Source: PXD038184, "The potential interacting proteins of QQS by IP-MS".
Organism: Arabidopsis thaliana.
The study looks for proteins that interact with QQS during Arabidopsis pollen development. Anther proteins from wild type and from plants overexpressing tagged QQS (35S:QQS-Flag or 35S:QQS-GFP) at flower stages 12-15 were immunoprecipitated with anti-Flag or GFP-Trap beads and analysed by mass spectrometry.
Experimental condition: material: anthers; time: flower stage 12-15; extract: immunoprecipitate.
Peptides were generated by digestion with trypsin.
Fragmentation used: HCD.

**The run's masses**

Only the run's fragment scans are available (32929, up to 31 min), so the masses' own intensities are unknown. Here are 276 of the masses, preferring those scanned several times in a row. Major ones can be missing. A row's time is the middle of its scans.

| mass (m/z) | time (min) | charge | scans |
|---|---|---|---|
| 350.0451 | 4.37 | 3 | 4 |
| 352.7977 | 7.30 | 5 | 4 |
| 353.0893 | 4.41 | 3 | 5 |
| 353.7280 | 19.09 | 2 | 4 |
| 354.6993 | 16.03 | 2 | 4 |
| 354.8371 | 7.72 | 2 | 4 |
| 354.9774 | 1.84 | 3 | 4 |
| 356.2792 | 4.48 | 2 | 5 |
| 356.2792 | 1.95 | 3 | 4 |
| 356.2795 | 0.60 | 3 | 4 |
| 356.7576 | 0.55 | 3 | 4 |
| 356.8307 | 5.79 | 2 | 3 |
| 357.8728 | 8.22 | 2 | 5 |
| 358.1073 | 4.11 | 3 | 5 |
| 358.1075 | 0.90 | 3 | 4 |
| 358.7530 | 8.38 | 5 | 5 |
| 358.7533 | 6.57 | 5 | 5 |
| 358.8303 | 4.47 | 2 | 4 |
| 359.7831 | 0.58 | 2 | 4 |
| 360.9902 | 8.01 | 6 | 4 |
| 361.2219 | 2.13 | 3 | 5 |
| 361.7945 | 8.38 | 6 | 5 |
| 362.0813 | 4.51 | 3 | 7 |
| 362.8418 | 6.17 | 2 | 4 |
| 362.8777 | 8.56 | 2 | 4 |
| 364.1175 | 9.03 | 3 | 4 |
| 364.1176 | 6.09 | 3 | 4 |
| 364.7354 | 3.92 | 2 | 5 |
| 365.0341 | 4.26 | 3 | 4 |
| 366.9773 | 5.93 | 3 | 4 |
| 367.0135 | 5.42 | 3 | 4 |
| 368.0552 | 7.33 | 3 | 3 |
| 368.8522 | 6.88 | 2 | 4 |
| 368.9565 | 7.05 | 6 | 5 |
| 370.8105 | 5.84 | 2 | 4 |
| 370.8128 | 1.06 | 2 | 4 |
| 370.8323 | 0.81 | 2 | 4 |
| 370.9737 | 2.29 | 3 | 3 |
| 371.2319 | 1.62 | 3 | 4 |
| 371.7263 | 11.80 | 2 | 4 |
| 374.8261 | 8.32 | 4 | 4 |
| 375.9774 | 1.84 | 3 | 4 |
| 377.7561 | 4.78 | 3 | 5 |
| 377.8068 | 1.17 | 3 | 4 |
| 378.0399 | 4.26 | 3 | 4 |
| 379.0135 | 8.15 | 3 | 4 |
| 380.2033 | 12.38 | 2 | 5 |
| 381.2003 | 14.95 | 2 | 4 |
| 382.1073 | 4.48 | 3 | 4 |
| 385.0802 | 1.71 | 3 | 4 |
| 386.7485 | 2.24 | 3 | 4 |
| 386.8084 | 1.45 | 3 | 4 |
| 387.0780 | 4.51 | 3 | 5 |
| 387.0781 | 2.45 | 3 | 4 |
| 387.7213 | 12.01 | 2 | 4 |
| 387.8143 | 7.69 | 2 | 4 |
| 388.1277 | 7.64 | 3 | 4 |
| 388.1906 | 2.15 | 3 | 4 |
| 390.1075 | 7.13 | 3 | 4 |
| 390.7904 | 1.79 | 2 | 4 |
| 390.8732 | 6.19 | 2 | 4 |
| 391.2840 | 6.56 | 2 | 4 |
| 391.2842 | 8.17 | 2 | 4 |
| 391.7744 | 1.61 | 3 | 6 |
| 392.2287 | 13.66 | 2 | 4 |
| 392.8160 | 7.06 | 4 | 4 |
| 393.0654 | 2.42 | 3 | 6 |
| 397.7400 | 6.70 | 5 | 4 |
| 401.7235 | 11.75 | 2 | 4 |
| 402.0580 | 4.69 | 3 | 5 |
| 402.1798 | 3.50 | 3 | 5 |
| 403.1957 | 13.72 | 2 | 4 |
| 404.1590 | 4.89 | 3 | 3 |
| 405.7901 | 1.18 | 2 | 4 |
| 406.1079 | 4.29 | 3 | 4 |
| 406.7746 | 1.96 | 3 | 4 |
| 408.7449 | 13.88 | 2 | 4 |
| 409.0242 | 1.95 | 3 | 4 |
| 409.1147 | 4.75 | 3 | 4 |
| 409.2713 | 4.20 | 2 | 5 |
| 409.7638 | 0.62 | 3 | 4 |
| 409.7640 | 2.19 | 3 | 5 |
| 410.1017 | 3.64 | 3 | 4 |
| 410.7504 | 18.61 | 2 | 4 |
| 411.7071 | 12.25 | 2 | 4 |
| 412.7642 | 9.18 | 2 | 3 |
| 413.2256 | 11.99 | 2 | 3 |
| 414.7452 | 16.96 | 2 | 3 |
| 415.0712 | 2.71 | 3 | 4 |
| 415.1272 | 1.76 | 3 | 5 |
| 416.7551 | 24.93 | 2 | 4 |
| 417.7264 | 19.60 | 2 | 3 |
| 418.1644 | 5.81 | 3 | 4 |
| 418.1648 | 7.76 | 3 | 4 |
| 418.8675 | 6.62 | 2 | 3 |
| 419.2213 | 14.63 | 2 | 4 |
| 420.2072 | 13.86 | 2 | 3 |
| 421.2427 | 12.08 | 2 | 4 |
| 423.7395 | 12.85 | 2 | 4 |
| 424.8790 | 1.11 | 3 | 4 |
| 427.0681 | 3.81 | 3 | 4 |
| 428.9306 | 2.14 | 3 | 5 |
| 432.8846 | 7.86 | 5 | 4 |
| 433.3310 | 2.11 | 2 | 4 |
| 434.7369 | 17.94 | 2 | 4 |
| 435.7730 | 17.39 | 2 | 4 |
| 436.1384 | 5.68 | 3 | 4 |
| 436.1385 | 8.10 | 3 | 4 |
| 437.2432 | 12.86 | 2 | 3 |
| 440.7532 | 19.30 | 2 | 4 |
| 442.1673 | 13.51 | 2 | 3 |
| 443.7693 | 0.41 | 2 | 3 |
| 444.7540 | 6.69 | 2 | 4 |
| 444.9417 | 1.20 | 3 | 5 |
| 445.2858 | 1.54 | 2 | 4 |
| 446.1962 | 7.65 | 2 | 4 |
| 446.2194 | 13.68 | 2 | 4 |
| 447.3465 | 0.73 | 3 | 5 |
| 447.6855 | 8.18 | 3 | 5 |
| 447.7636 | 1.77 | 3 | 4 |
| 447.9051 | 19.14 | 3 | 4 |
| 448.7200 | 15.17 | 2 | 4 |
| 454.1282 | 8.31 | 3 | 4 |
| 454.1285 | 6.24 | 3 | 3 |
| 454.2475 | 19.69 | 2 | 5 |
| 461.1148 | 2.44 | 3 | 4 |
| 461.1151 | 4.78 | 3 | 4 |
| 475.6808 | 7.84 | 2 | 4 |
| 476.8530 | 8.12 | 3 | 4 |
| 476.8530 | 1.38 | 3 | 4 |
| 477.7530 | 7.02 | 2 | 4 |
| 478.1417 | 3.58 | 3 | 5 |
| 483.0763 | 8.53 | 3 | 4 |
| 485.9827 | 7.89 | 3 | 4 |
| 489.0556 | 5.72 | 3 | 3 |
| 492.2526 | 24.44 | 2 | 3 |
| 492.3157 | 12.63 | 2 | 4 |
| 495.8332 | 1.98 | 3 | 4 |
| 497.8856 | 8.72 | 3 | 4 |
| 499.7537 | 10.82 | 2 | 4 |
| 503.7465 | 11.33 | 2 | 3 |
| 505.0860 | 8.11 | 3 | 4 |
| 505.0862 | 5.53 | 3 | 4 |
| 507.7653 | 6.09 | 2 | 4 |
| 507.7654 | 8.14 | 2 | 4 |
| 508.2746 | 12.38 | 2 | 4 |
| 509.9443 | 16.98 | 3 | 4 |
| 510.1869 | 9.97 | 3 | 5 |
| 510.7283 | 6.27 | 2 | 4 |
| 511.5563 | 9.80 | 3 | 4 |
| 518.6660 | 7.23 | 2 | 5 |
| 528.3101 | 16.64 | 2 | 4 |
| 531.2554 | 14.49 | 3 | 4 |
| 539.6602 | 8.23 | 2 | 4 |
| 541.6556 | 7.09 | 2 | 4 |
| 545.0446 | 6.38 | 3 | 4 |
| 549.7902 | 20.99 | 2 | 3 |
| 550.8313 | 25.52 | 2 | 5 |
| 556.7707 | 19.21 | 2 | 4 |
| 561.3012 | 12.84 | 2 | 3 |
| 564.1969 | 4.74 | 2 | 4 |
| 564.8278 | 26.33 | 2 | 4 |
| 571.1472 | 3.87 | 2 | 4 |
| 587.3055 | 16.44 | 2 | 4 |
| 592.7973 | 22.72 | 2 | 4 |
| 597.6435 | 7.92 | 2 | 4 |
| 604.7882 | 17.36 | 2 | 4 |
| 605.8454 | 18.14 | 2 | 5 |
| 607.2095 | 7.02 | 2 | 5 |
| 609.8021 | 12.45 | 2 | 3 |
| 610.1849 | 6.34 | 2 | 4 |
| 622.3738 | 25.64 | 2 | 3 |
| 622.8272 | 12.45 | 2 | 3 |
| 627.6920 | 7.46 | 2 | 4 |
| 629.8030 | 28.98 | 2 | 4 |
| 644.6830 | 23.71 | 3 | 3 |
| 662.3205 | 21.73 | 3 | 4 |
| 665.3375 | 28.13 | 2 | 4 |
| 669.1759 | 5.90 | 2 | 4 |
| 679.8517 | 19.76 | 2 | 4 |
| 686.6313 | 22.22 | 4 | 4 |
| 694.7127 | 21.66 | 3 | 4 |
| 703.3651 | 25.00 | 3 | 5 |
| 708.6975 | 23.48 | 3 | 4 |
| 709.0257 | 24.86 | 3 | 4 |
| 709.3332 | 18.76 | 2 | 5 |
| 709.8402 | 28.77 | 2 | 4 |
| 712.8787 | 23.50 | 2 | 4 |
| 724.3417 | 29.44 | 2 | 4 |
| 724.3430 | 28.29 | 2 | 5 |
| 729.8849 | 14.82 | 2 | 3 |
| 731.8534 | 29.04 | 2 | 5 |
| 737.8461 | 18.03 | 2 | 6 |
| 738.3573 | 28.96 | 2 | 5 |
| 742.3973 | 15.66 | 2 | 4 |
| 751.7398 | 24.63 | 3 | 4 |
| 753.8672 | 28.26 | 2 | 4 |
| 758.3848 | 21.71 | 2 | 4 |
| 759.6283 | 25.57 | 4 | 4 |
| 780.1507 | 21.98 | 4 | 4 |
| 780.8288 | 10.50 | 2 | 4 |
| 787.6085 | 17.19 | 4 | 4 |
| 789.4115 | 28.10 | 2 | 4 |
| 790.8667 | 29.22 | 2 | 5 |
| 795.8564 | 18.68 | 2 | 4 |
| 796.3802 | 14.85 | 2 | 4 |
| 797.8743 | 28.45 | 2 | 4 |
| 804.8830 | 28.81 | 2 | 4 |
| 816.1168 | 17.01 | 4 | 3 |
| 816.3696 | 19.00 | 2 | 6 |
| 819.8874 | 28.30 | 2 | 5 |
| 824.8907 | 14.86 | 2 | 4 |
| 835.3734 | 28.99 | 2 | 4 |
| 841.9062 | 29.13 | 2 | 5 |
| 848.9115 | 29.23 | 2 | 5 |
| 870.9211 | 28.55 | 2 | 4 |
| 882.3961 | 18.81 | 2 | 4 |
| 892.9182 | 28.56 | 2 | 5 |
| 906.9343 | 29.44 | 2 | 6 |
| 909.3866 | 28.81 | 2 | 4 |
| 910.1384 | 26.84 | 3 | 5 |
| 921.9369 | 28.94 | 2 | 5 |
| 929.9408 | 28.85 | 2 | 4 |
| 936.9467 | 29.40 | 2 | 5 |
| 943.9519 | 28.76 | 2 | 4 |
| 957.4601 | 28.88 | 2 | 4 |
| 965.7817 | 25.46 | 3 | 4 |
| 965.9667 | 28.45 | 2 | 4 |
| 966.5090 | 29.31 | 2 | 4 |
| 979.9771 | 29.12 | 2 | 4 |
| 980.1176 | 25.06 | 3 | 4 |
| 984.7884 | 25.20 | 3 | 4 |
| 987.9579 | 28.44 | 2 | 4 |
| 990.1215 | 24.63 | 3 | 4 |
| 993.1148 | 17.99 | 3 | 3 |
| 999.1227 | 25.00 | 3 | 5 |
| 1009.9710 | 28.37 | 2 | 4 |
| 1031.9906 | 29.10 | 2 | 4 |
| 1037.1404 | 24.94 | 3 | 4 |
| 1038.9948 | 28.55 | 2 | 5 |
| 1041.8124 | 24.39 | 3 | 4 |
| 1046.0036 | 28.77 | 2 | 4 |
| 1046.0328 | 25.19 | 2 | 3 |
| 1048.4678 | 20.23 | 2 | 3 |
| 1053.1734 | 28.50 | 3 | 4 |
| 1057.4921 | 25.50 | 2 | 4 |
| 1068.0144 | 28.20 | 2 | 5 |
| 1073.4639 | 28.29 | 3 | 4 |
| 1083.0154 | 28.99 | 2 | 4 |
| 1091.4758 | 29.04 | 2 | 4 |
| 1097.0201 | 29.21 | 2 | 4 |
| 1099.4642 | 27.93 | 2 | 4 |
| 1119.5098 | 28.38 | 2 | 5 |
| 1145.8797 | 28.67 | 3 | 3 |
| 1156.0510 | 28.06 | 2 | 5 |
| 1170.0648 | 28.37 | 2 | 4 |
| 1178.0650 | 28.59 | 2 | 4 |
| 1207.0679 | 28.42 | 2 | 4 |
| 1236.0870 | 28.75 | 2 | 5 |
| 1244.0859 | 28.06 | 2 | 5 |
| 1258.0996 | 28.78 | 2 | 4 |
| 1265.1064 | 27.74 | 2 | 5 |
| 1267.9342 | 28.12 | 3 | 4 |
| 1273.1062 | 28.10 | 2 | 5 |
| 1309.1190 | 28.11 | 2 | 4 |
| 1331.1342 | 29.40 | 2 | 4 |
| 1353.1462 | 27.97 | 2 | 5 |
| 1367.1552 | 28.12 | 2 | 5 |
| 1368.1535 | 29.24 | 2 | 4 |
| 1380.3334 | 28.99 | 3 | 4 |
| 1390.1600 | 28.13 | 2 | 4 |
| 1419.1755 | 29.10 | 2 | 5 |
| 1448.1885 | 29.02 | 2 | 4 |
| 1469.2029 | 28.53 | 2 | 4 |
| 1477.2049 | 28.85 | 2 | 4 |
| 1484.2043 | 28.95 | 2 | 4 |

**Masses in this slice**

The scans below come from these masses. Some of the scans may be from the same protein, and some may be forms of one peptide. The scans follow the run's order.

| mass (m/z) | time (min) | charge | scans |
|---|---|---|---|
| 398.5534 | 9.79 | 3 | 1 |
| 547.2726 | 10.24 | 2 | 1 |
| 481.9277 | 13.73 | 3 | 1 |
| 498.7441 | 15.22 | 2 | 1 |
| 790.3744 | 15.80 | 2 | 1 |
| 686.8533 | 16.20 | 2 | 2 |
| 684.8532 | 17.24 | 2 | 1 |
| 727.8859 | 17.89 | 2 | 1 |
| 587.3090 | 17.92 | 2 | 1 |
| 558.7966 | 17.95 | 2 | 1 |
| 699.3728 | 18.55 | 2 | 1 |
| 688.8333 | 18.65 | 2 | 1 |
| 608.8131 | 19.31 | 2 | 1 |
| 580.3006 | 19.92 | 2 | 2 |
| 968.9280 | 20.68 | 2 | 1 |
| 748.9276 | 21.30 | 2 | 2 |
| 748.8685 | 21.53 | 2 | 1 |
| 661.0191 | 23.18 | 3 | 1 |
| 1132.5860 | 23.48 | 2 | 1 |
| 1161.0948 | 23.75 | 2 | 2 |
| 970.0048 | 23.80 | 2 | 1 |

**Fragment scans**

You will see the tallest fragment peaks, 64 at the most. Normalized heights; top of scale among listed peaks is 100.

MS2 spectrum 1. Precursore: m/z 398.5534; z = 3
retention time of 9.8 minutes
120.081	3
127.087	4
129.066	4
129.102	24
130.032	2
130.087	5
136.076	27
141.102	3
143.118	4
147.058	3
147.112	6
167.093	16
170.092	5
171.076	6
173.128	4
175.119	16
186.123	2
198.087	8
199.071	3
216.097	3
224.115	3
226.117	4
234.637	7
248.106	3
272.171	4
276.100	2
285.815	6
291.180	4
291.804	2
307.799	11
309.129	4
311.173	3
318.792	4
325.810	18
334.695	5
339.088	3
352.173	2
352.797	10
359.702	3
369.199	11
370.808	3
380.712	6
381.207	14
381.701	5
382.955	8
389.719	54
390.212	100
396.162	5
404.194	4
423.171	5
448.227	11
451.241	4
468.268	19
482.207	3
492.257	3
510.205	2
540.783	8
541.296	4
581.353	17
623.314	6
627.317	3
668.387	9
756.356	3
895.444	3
Top hit: IGKPH[Carbamidomethyl]TVPC[Carbamidomethyl]K
Confidence in the match: 35%
Ions assigned: y1-H2O at 129.102, y7^2 at 448.227, y9^2 at 540.783, y1 at 147.112, y1-NH3 at 130.087, a2 at 143.118, y3 at 404.194, b3-H2O^2 at 141.102, y7 at 895.444

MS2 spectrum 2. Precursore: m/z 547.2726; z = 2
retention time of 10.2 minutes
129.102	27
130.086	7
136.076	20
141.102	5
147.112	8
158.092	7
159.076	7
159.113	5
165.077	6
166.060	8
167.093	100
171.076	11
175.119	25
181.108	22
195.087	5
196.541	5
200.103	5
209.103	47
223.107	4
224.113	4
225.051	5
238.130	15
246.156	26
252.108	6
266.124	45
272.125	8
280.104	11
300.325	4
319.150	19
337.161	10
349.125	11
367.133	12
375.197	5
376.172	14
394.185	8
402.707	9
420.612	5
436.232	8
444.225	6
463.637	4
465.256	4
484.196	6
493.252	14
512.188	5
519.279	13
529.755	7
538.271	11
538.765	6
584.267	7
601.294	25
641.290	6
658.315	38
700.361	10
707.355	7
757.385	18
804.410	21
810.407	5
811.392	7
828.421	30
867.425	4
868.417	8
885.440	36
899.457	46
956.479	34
Top hit: H[Carbamidomethyl]AQVPEEAR
Confidence in the match: 75%
Close rivals: [Carbamidomethyl]-HAQVPEEAR (confidence 10%)
The peaks do not settle the modification site.
Ions assigned, assuming the first: a1 at 167.093, y8 at 899.457, b2 at 266.124, y7 at 828.421, y2 at 246.156, y1 at 175.119, y5 at 601.294, a2 at 238.130, b4 at 493.252, b3-H2O at 376.172, prec-H2O^2 at 538.271, y6 at 700.361, b3 at 394.185, y5-NH3 at 584.267, y1-NH3 at 158.092, y7-NH3 at 811.392, int AQ at 200.103, y3 at 375.197, y7-H2O at 810.407, a4 at 465.256

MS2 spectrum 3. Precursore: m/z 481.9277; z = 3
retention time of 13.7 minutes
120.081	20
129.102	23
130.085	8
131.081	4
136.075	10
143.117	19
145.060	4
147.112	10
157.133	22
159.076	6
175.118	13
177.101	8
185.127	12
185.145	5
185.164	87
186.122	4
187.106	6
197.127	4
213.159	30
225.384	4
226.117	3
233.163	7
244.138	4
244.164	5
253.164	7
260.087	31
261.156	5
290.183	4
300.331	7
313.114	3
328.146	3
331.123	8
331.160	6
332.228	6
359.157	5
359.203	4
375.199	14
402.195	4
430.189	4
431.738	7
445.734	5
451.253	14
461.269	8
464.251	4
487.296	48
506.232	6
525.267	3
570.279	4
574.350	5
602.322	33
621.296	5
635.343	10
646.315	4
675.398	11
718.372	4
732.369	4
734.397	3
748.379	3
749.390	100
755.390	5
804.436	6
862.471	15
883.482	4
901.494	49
Top hit: IASGDVPETIEGKK
Confidence in the match: 99%
Ions assigned: y8 at 901.494, int SGD at 260.087, y1-H2O at 129.102, a2 at 157.133, y8^2 at 451.253, b2 at 185.127, y6 at 675.398, y1 at 147.112, y1-NH3 at 130.085, int ASGD at 331.123, y4 at 461.269, y3 at 332.228, y7 at 804.436, a3 at 244.164, y5 at 574.350, y8-H2O at 883.482, b6-H2O at 525.267, int PET at 328.146

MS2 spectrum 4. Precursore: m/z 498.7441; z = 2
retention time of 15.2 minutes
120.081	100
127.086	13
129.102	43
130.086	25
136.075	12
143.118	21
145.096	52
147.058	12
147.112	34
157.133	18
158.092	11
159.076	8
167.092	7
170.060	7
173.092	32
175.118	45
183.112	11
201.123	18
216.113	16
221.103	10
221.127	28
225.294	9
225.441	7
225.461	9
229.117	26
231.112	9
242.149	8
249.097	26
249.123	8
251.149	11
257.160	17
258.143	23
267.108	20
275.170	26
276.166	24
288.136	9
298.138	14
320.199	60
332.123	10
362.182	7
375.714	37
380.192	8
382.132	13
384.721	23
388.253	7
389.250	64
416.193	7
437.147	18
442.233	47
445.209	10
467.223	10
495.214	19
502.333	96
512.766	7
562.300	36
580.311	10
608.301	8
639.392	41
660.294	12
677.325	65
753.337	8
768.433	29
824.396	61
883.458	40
Top hit: ATFDC[Propionamide]LQK
Confidence in the match: 90%
Ions assigned: immonium F at 120.081, y5 at 677.325, y6 at 824.396, a2 at 145.096, y1-H2O at 129.102, y4 at 562.300, y1 at 147.112, b2 at 173.092, y2 at 275.170, y1-NH3 at 130.086, y2-NH3 at 258.143, int FDC[Propionamide] at 437.147, y2-H2O at 257.160, y5-NH3 at 660.294, y3 at 388.253, int C[Propionamide]LQ at 416.193

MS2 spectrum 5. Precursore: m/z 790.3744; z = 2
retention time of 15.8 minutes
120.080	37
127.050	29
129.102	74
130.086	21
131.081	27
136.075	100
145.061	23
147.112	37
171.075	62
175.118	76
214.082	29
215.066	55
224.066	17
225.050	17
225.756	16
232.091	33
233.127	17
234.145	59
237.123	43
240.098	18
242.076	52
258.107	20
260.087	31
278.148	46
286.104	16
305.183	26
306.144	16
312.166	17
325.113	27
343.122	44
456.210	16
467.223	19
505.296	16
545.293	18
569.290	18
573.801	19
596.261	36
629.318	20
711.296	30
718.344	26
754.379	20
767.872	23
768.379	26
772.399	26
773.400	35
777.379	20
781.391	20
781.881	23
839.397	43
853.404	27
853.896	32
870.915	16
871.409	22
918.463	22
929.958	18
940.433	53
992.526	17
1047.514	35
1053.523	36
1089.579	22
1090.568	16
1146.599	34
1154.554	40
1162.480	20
Top hit: [Carbamidomethyl]-SPYQEHTDFLASK
Confidence in the match: 90%
Ions assigned: immonium Y at 136.075, y1-H2O at 129.102, y2 at 234.145, y1 at 147.112, immonium F at 120.080, y9 at 1047.514, y3 at 305.183, y12^2 at 718.344, b1 at 145.061, y8 at 918.463, y1-NH3 at 130.086, b9 at 1162.480

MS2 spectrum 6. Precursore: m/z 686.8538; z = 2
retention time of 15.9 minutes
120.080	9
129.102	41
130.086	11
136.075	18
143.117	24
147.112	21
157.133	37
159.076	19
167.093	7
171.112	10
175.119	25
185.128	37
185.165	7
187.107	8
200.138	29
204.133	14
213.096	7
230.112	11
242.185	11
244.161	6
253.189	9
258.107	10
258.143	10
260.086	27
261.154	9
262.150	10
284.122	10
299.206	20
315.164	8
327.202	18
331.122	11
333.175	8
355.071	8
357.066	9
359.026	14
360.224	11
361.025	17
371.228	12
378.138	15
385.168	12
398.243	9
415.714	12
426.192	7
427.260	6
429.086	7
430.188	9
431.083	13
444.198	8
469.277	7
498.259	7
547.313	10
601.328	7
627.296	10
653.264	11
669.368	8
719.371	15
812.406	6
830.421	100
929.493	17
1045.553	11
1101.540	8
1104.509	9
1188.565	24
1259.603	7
Compared with scan 3, this peptide measures about 71.07 Da lighter. Shared peaks include scan 3's b2 and y1. Moved by the same mass, divided by the ion's charge: that scan's y8 to 830.421 (y7 here), y8^2 to 415.714 (y7^2 here).
Top hit: IASGDVPE[Carbamidomethyl]TIEGK
Confidence in the match: 70%
Ions assigned: y7 at 830.421, y1-H2O at 129.102, b2 at 185.128, a2 at 157.133, int SGD at 260.086, y11 at 1188.565, y1 at 147.112, y8 at 929.493, y2 at 204.133, y7^2 at 415.714, int PE[Carbamidomethyl]T at 385.168, y1-NH3 at 130.086, int ASGD at 331.122, y5 at 547.313, int PE[Carbamidomethyl]TIE at 627.296, y10 at 1101.540, y3-H2O at 315.164, y3 at 333.175, y2-NH3 at 187.107, y12 at 1259.603, b5-H2O at 426.192, a3 at 244.161, y7-H2O at 812.406

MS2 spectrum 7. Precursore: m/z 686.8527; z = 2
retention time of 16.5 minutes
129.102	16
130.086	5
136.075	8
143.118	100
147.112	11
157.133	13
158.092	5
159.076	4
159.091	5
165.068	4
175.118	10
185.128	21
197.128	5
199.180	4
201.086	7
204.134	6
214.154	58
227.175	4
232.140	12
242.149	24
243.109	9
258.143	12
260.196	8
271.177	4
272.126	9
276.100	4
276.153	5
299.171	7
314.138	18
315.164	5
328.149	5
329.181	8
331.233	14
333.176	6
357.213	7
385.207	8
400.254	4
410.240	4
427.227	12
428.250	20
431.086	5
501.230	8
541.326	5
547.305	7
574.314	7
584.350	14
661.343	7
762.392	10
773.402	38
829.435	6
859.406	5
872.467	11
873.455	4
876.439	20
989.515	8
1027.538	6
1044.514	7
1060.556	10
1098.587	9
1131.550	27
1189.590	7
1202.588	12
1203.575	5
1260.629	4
Top hit: [Carbamidomethyl]-IASGDVPETIEGK
Confidence in the match: 85%
Ions assigned: a1 at 143.118, a2 at 214.154, y7 at 773.402, y11 at 1131.550, b2 at 242.149, y4-H2O at 428.250, y1-H2O at 129.102, y12 at 1202.588, y1 at 147.112, y8 at 872.467, int GDV at 272.126, b5 at 501.230, b3 at 329.181, y5 at 547.305, y10 at 1044.514, y2 at 204.134, y3 at 333.176, y1-NH3 at 130.086, y3-H2O at 315.164, int VP at 197.128, int PET at 328.149, int AS at 159.076

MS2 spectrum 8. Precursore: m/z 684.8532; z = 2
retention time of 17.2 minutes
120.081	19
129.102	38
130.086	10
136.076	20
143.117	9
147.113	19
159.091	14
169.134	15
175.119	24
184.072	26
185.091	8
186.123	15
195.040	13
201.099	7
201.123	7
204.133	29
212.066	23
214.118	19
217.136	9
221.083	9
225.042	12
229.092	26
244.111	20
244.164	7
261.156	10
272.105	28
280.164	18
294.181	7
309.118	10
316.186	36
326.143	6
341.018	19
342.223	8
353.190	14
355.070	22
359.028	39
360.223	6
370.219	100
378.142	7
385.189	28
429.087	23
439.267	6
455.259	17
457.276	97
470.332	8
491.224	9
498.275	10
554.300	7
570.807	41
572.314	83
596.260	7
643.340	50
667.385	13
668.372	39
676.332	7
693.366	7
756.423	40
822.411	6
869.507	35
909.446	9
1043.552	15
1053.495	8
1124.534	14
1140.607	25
Top hit: unknown

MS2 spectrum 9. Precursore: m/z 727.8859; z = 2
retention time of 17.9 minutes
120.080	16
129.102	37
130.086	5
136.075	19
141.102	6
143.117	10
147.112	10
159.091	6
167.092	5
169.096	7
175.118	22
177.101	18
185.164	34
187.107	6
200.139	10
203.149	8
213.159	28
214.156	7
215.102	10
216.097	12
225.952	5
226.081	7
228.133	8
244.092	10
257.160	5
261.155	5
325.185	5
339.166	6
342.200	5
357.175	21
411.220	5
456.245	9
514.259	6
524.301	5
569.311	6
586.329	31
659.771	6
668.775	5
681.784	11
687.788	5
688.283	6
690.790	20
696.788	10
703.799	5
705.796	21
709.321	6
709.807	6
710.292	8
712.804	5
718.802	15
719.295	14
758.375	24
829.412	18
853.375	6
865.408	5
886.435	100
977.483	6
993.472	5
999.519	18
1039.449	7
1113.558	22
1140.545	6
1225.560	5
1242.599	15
Top hit: VLENLGAD[Carbamidomethyl]PSNIR
Confidence in the match: 90%
Ions assigned: y8 at 886.435, a2 at 185.164, y5 at 586.329, b2 at 213.159, y6 at 758.375, y10 at 1113.558, y1 at 175.118, int LEN at 357.175, y9 at 999.519, y7 at 829.412, y11 at 1242.599, int EN-CO at 216.097, int EN at 244.092, int NL-CO at 200.139, b4 at 456.245, int NL at 228.133, int EN-H2O at 226.081, int LEN-H2O at 339.166, b3 at 342.200

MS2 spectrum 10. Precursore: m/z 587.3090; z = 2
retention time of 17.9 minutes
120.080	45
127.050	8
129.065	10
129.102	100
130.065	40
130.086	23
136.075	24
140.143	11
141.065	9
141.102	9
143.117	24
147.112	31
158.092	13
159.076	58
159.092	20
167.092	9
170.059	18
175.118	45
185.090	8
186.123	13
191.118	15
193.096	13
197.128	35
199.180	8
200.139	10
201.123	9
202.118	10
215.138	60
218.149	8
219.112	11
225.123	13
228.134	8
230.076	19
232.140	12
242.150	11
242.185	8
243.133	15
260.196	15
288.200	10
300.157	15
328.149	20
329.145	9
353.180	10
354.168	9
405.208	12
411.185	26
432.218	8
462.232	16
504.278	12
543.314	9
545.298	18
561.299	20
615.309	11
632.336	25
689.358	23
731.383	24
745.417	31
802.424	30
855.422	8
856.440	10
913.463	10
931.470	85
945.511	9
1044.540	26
Top hit: EIE[Carbamidomethyl]LQVTER
Confidence in the match: 75%
Ions assigned: a2 at 215.138, y1 at 175.118, y6 at 745.417, b3-H2O at 411.185, y5 at 632.336, b2 at 243.133, b2-H2O at 225.123, y1-NH3 at 158.092, y3 at 405.208, y4 at 504.278, y5-NH3 at 615.309, y7-H2O at 913.463

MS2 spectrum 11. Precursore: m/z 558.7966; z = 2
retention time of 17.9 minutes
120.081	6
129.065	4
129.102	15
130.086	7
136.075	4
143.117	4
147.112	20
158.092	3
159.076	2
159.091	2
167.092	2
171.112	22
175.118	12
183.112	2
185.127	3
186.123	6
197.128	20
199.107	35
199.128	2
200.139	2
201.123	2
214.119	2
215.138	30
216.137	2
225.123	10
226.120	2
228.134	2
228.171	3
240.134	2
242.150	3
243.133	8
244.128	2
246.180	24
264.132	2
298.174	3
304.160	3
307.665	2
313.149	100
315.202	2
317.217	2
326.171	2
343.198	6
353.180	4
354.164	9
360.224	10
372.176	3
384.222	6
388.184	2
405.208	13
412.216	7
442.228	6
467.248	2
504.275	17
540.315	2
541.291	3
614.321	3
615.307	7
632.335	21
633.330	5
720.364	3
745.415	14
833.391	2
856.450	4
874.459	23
Top hit: EIELQVTER
Confidence in the match: 99%
Ions assigned: a2 at 215.138, y7 at 874.459, y5 at 632.335, y4 at 504.275, y6 at 745.415, y3 at 405.208, y1 at 175.118, b2-H2O at 225.123, b3-H2O at 354.164, b2 at 243.133, y5-NH3 at 615.307, y7-H2O at 856.450, y2 at 304.160, y1-NH3 at 158.092, y5-H2O at 614.321, b3 at 372.176, y5-H2O^2 at 307.665, y3-NH3 at 388.184, b4-H2O at 467.248, y4-NH3^2 at 244.128

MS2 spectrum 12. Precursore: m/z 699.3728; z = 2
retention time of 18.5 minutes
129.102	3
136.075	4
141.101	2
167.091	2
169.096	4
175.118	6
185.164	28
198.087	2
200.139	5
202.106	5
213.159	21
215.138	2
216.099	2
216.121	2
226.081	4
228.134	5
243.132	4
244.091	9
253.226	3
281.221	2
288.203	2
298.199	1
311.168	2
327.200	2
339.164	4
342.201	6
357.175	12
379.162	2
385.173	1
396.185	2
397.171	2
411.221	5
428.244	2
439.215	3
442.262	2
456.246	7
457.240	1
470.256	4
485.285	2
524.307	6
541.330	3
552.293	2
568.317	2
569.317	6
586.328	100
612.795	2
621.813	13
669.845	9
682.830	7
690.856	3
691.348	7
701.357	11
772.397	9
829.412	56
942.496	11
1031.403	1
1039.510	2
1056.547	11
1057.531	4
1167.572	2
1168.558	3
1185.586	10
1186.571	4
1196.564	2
Relative to scan 9, this peptide measures about 57.03 Da lighter. Shared peaks include that scan's b2, b3, b4, y1 and y5. Moved by the same mass: scan 9's y6 to 701.357, y7 to 772.397, y8 to 829.412, y9 to 942.496, y10 to 1056.547.
Top hit: VLENLGADPSNIR
Confidence in the match: 99%
Ions assigned: y5 at 586.328, y8 at 829.412, a2 at 185.164, b2 at 213.159, int LEN at 357.175, y6 at 701.357, y10 at 1056.547, y9 at 942.496, y11 at 1185.586, int EN at 244.091, y7 at 772.397, b4 at 456.246, y1 at 175.118, b3 at 342.201, int NL-CO at 200.139, int NL at 228.134, int LENL at 470.256, int LE at 243.132, int LEN-H2O at 339.164, int EN-H2O at 226.081, b4-NH3 at 439.215, y11-NH3 at 1168.558, prec-NH3^2 at 690.856, y2 at 288.203, y5-H2O at 568.317, b5-NH3 at 552.293, int EN-CO at 216.099, int LE-CO at 215.138, y11-H2O at 1167.572, y10-NH3 at 1039.510

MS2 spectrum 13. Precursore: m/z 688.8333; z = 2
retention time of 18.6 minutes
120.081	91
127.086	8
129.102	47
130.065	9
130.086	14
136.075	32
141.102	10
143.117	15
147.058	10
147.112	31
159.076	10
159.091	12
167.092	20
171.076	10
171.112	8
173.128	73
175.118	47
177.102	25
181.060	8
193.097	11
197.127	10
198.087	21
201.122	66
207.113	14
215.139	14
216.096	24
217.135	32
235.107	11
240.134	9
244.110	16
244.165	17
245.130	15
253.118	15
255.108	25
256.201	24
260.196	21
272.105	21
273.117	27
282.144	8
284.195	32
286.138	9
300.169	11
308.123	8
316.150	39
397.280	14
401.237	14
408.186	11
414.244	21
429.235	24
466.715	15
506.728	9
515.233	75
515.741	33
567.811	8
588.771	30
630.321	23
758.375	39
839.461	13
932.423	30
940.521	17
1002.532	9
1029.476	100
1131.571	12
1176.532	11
Top hit: SIFPC[Propionamide]QDTPAAR
Confidence in the match: 90%
Ions assigned: y9 at 1029.476, immonium F at 120.081, a2 at 173.128, b2 at 201.122, y1 at 175.118, y7 at 758.375, y10^2 at 588.771, y8 at 932.423, y6 at 630.321, y4 at 414.244, int PC[Propionamide] at 272.105, int PC[Propionamide]-CO at 244.110, y8^2 at 466.715, y3-NH3 at 300.169, y10 at 1176.532, y9-NH3^2 at 506.728, int PAA at 240.134

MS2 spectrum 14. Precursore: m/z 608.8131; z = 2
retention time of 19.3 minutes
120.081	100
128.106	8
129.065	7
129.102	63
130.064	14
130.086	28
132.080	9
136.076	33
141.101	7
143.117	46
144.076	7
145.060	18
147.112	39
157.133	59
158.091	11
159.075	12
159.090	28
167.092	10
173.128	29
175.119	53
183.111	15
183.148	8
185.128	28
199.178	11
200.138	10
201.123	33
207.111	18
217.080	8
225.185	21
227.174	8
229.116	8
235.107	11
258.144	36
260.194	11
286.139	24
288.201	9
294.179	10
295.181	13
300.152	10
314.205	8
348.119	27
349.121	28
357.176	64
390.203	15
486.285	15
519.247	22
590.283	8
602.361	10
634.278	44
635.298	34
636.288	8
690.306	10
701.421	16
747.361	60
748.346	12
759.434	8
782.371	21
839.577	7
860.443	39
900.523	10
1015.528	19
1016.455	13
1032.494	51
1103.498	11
Top hit: AID[Carbamidomethyl]LIDEAGSR
Confidence in the match: 90%
Ions assigned: b3 at 357.176, y7 at 747.361, a2 at 157.133, y1 at 175.119, y9 at 1032.494, y6 at 634.278, y8 at 860.443, b2 at 185.128, y5 at 519.247, y1-NH3 at 158.091

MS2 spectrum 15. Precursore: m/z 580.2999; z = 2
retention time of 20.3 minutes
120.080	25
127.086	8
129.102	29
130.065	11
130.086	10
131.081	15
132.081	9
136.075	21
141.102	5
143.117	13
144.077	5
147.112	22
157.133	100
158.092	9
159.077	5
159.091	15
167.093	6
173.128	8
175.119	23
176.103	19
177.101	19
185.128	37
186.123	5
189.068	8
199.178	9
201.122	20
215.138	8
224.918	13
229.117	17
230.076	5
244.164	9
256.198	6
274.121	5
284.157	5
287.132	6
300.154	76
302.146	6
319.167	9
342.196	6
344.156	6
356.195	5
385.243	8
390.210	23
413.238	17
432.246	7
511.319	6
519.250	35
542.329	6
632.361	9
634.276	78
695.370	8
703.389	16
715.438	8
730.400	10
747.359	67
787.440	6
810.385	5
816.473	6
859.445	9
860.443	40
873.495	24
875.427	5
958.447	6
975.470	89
Compared with scan 14, the neutral mass is about 57.03 Da lighter. The peaks in common include that scan's b2, y1, y5, y6, y7 and y8. Moved by the same mass: that scan's b3 to 300.154, y9 to 975.470.
Top hit: AIDLIDEAGSR
Confidence in the match: 99%
Ions assigned: a2 at 157.133, y9 at 975.470, y6 at 634.276, b3 at 300.154, y7 at 747.359, y8 at 860.443, b2 at 185.128, y5 at 519.250, y1 at 175.119, y4 at 390.210, int ID-CO at 201.122, b4 at 413.238, int ID at 229.117, y1-NH3 at 158.092, y3 at 319.167, a4 at 385.243, y9-NH3 at 958.447, y3-NH3 at 302.146

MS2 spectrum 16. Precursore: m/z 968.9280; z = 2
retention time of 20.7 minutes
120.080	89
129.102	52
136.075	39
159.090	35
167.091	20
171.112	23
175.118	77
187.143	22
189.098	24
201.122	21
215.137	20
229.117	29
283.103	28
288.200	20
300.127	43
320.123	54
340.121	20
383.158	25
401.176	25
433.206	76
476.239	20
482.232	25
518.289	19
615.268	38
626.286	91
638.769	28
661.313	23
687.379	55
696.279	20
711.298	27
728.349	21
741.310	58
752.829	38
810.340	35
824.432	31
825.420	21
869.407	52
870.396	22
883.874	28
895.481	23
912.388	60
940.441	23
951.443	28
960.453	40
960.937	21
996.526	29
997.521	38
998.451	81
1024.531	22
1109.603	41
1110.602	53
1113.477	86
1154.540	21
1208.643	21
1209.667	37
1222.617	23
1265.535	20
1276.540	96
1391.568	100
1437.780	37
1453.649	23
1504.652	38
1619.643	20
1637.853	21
Top hit: IGFDLDYDEKDSSYNR
Confidence in the match: 99%
Ions assigned: y11 at 1391.568, y10 at 1276.540, y5 at 626.286, immonium F at 120.080, y9 at 1113.477, y8 at 998.451, y1 at 175.118, b4 at 433.206, y15^2 at 912.388, y6 at 741.310, int GFD at 320.123, y7 at 869.407, immonium Y at 136.075, y12^2 at 752.829, y12 at 1504.652, y13^2 at 810.340, int DL at 229.117, y14^2 at 883.874, y10^2 at 638.769, b6 at 661.313, b2 at 171.112, int DL-CO at 201.122, y11^2 at 696.279

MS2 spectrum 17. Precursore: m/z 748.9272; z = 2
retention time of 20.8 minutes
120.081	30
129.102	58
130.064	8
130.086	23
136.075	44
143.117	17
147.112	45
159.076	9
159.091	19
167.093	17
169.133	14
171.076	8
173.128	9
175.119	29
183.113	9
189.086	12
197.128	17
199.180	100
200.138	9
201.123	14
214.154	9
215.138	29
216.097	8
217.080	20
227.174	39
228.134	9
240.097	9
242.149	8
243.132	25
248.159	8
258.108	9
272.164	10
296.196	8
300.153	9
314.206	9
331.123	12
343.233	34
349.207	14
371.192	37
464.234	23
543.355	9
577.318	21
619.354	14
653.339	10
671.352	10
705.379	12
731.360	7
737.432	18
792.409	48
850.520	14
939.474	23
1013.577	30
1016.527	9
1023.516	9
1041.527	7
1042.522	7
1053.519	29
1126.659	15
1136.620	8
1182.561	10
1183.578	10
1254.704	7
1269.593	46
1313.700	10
Top hit: IEQIYLH[Carbamidomethyl]SLPVK
Confidence in the match: 60%
Close rivals: LEQIYLH[Carbamidomethyl]SLPVK (confidence 25%)
Leucine and isoleucine cannot be told apart here.
Ions assigned, assuming the first: y1-H2O at 129.102, y1 at 147.112, immonium Y at 136.075, b3 at 371.192, y3 at 343.233, y8 at 1013.577, a2 at 215.138, b2 at 243.132, y1-NH3 at 130.086, y6 at 737.432, y9 at 1126.659, y7 at 850.520, y10-NH3^2 at 619.354, y5 at 543.355, b8-H2O at 1023.516, b9-H2O at 1136.620, y10 at 1254.704, b8+i at 1042.522, b8 at 1041.527

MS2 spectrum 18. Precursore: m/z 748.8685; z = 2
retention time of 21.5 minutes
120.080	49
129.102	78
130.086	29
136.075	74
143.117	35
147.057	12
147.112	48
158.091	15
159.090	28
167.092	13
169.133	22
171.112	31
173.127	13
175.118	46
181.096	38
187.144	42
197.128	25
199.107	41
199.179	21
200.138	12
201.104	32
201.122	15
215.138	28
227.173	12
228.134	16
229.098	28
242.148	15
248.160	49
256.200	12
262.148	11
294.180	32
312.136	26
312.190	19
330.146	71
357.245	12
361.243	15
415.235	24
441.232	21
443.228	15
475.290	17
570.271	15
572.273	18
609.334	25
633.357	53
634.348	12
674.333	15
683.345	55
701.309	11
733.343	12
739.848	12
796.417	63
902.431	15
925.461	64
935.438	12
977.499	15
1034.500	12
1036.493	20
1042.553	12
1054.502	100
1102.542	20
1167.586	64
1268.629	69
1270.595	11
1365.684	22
Top hit: MPTLEEYGTNLTK
Confidence in the match: 99%
Ions assigned: y9 at 1054.502, y1-H2O at 129.102, immonium Y at 136.075, b3 at 330.146, y11 at 1268.629, y10 at 1167.586, y8 at 925.461, y7 at 796.417, y12^2 at 683.345, y6 at 633.357, y2 at 248.160, y1 at 147.112, int TL-CO at 187.144, int PT at 199.107, int PT-H2O at 181.096, int PTL-H2O at 294.180, a2 at 201.104, int PT-CO at 171.112, y1-NH3 at 130.086, b2 at 229.098, int TL at 215.138, b3-H2O at 312.136, int TL-H2O at 197.128, a4 at 415.235, y12 at 1365.684, int PTLE at 441.232, y9-H2O at 1036.493, int PTL at 312.190, b5 at 572.273, y4 at 475.290, int NL at 228.134, y3 at 361.243, b4 at 443.228, int PTLEE at 570.271, int NL-CO at 200.138, b6 at 701.309

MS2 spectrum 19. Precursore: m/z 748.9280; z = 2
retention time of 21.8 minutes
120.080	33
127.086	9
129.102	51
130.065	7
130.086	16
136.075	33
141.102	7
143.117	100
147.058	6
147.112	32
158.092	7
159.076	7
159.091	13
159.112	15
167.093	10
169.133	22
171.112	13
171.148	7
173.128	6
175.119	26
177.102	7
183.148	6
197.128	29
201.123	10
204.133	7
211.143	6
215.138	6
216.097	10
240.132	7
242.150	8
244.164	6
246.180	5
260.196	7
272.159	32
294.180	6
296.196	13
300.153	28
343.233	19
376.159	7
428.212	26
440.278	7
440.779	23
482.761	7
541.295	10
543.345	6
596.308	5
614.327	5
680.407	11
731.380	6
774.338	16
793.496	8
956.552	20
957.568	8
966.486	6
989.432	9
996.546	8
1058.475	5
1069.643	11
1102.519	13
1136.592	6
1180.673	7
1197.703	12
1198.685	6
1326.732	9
Top hit: [Carbamidomethyl]-IEQIYLHSLPVK
Confidence in the match: 60%
Close rivals: [Carbamidomethyl]-LEQIYLHSLPVK (confidence 25%)
Leucine and isoleucine cannot be told apart here.
Ions assigned, assuming the first: a1 at 143.117, y1-H2O at 129.102, immonium Y at 136.075, y1 at 147.112, a2 at 272.159, int PV at 197.128, b2 at 300.153, b3 at 428.212, int PV-CO at 169.133, y8 at 956.552, y3 at 343.233, y1-NH3 at 130.086, b1 at 171.112, y10 at 1197.703, y6 at 680.407, y9 at 1069.643, b4 at 541.295, int SL at 201.123, y11 at 1326.732, int QI at 242.150, y7 at 793.496, y10-NH3 at 1180.673, int LP-CO at 183.148, int SL-CO at 173.128, y5 at 543.345, int LP at 211.143, y2 at 246.180

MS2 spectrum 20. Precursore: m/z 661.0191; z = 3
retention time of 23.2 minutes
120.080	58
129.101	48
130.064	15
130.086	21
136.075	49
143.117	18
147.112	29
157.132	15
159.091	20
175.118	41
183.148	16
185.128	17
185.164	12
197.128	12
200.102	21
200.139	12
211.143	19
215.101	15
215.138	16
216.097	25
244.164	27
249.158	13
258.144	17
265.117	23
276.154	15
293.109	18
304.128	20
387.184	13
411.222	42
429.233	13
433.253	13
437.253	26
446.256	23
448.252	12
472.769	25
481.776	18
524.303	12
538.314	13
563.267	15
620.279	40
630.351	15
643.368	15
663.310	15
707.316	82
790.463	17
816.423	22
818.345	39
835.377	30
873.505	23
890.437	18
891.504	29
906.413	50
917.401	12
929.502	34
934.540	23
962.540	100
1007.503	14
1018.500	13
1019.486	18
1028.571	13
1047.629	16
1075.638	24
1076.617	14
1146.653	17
Top hit: YLRPLFTALAQSGGTEEK
Confidence in the match: 99%
Ions assigned: b8 at 962.540, y7 at 707.316, immonium F at 120.080, y9 at 906.413, immonium Y at 136.075, y1-H2O at 129.101, y6 at 620.279, y8-NH3 at 818.345, y8 at 835.377, b7 at 891.504, y1 at 147.112, b7-H2O^2 at 437.253, b8-H2O^2 at 472.769, int QS at 216.097, b9 at 1075.638, b7^2 at 446.256, a8 at 934.540, b7-H2O at 873.505, y1-NH3 at 130.086, int AQ at 200.102, int PL at 211.143, y10 at 1019.486, b8^2 at 481.776, b6 at 790.463, b10 at 1146.653, y2-H2O at 258.144, int AL at 185.128, int PL-CO at 183.148, a9 at 1047.629, int AL-CO at 157.132, y2 at 276.154, y5 at 563.267, b9^2 at 538.314, y3-H2O at 387.184, a2 at 249.158, b3 at 433.253

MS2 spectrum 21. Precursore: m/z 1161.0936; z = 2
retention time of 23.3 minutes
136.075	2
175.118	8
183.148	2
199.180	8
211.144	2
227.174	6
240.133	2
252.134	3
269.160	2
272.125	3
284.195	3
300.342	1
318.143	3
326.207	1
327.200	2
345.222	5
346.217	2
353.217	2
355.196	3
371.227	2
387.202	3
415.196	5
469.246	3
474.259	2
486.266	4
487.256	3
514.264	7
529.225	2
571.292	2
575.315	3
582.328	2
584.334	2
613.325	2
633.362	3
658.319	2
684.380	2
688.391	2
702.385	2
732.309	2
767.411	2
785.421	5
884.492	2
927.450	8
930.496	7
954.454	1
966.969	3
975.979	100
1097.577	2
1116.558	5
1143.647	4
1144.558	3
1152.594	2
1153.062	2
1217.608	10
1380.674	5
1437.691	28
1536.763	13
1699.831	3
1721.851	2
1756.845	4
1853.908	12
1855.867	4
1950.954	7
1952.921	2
Top hit: LIGSPPGYVGYTE[Carbamidomethyl]GGQLTEAVR
Confidence in the match: 75%
Ions assigned: y18^2 at 975.979, y13 at 1437.691, y14 at 1536.763, y17 at 1853.908, y11 at 1217.608, y1 at 175.118, a2 at 199.180, y17^2 at 927.450, y9 at 930.496, y18 at 1950.954, int PPGYV at 514.264, b2 at 227.174, y3 at 345.222, int PPGY at 415.196, y12 at 1380.674, y10 at 1116.558, b8 at 785.421, y16 at 1756.845, y15 at 1699.831, int IGSP at 355.196, b3 at 284.195, y18-H2O^2 at 966.969, int PPG at 252.134, y5 at 575.315, int PGY at 318.143, immonium Y at 136.075, b8-H2O at 767.411, b4 at 371.227, b9 at 884.492, y4 at 474.259, y6 at 688.391, b4-H2O at 353.217

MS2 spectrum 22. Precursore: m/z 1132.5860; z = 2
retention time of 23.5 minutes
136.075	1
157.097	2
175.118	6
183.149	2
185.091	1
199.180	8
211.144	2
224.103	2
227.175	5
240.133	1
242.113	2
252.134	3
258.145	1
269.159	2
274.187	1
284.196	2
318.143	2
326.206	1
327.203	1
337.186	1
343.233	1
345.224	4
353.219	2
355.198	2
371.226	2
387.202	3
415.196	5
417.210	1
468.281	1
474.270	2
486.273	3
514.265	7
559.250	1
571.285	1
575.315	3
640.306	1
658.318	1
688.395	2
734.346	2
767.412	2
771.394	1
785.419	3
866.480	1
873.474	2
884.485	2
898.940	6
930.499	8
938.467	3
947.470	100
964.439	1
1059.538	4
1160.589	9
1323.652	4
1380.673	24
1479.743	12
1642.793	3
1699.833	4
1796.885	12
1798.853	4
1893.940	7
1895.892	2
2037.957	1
Top hit: LIGSPPGYVGYTEGGQLTEAVR
Confidence in the match: 99%
Ions assigned: y18^2 at 947.470, y13 at 1380.673, y14 at 1479.743, y17 at 1796.885, y11 at 1160.589, y9 at 930.499, a2 at 199.180, int PPGYV at 514.265, y18 at 1893.940, y1 at 175.118, y17^2 at 898.940, b2 at 227.175, int PPGY at 415.196, y12 at 1323.652, y10 at 1059.538, y3 at 345.224, y16 at 1699.833, y18-H2O^2 at 938.467, b8 at 785.419, y5 at 575.315, int PPG at 252.134, y15 at 1642.793, b4 at 371.226, int IGSP at 355.198, b9 at 884.485, int PGY at 318.143, int GSP-H2O at 224.103, b4-H2O at 353.219, y6 at 688.395, b3 at 284.196, int GSP at 242.113, y8 at 873.474, b8-H2O at 767.412, y4 at 474.270, int VG at 157.097, immonium Y at 136.075, int IGS at 258.145, b9-H2O at 866.480, b5 at 468.281, int PGYV at 417.210, int PPGYVG at 571.285, int IGS-H2O at 240.133, int SP at 185.091, a4 at 343.233, y2 at 274.187

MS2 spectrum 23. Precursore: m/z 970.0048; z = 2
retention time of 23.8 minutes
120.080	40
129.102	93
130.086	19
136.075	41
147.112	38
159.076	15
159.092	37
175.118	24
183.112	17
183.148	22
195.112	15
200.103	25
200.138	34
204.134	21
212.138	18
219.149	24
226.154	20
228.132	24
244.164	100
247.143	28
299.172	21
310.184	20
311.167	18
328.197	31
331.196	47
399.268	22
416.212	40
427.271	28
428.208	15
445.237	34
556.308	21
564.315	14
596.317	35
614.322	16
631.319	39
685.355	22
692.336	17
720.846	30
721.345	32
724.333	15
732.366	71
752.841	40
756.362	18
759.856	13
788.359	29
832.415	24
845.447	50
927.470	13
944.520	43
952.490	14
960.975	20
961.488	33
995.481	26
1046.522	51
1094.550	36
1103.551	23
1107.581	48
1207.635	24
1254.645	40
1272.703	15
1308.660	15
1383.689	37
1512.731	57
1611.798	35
Top hit: KAQVEEFYVITWNSPK
Confidence in the match: 99%
Ions assigned: y2 at 244.164, y1-H2O at 129.102, y6 at 732.366, y12 at 1512.731, y7 at 845.447, y9 at 1107.581, y3 at 331.196, y8 at 944.520, immonium Y at 136.075, y10 at 1254.645, immonium F at 120.080, y5 at 631.319, y1 at 147.112, y11 at 1383.689, immonium W at 159.092, b9 at 1094.550, y13 at 1611.798, b2 at 200.138, y4 at 445.237, prec-NH3^2 at 961.488, b3 at 328.197, b4 at 427.271, b8 at 995.481, int AQ at 200.103, b7 at 832.415, int QV at 228.132, b10 at 1207.635, a4 at 399.268, b6 at 685.355, b5 at 556.308, int AQV at 299.172, y2-H2O at 226.154, b3-H2O at 310.184, y1-NH3 at 130.086, b3-NH3 at 311.167, b2-NH3 at 183.112, y4-NH3 at 428.208

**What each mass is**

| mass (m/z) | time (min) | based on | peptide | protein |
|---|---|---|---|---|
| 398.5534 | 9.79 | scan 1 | IGKPH[Carbamidomethyl]TVPC[Carbamidomethyl]K (only a guess) | RPS2C (or a close relative), if the peptide is right |
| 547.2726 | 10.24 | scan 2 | H[Carbamidomethyl]AQVPEEAR (site uncertain) | CLPC1 |
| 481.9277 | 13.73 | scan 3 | IASGDVPETIEGKK | CLPC1 |
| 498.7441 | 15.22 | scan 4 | ATFDC[Propionamide]LQK | RPS2C (or a close relative) |
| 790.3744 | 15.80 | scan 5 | [Carbamidomethyl]-SPYQEHTDFLASK | RPS2C |
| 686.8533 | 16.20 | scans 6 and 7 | [Carbamidomethyl]-IASGDVPETIEGK | CLPC1 (or a close relative) |
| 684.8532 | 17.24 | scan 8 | unlabelled | - |
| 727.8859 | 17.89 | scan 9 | VLENLGAD[Carbamidomethyl]PSNIR | CLPC1 (or a close relative) |
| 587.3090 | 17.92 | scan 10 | EIE[Carbamidomethyl]LQVTER (uncertain) | CLPC1 (or a close relative), if the peptide is right |
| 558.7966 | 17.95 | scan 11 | EIELQVTER | CLPC1 (or a close relative) |
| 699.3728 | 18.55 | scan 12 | VLENLGADPSNIR | CLPC1 (or a close relative) |
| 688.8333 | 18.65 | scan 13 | SIFPC[Propionamide]QDTPAAR | LKHA4 |
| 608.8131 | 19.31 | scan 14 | AID[Carbamidomethyl]LIDEAGSR | CLPC1 (or a close relative) |
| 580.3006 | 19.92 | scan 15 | AIDLIDEAGSR | CLPC1 (or a close relative) |
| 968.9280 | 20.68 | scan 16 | IGFDLDYDEKDSSYNR | CLPC1 |
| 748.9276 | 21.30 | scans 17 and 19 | IEQIYLH[Carbamidomethyl]SLPVK (I or L uncertain) | RPS2C (or a close relative) |
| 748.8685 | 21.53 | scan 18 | MPTLEEYGTNLTK | CLPC1 (or a close relative) |
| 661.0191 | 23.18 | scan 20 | YLRPLFTALAQSGGTEEK | LKHA4 |
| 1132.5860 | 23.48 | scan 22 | LIGSPPGYVGYTEGGQLTEAVR | CLPC1 (or a close relative) |
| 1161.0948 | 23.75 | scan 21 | LIGSPPGYVGYTE[Carbamidomethyl]GGQLTEAVR (uncertain) | CLPC1 (or a close relative), if the peptide is right |
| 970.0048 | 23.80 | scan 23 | KAQVEEFYVITWNSPK | psaD1 (or a close relative) |

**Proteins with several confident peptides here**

- Scans 2, 3, 7, 9, 11, 12, 14, 15, 16, 18 and 22: 9 peptides of Chaperone protein ClpC1, chloroplastic (CLPC1, Q9FI56). These scans cover residues 216-228, 254-266, 319-332, 485-495, 500-508, 686-707, 772-787 and 841-849 of its 929 residues. 6 of the peptides could also come from a close relative. Scans 6, 10 and 21 may belong here too.
- Scans 4, 5, 17 and 19: 3 peptides of Small ribosomal subunit protein uS5x (RPS2C, P49688). These scans cover residues 72-83, 233-240 and 258-270 of its 285 residues. 2 of the peptides could also come from a close relative. Scan 1 may belong here too.
- Scans 13 and 20: 2 peptides of Leucine aminopeptidase (LKHA4, Q9FY49). These scans cover residues 136-147 and 569-586 of its 616 residues.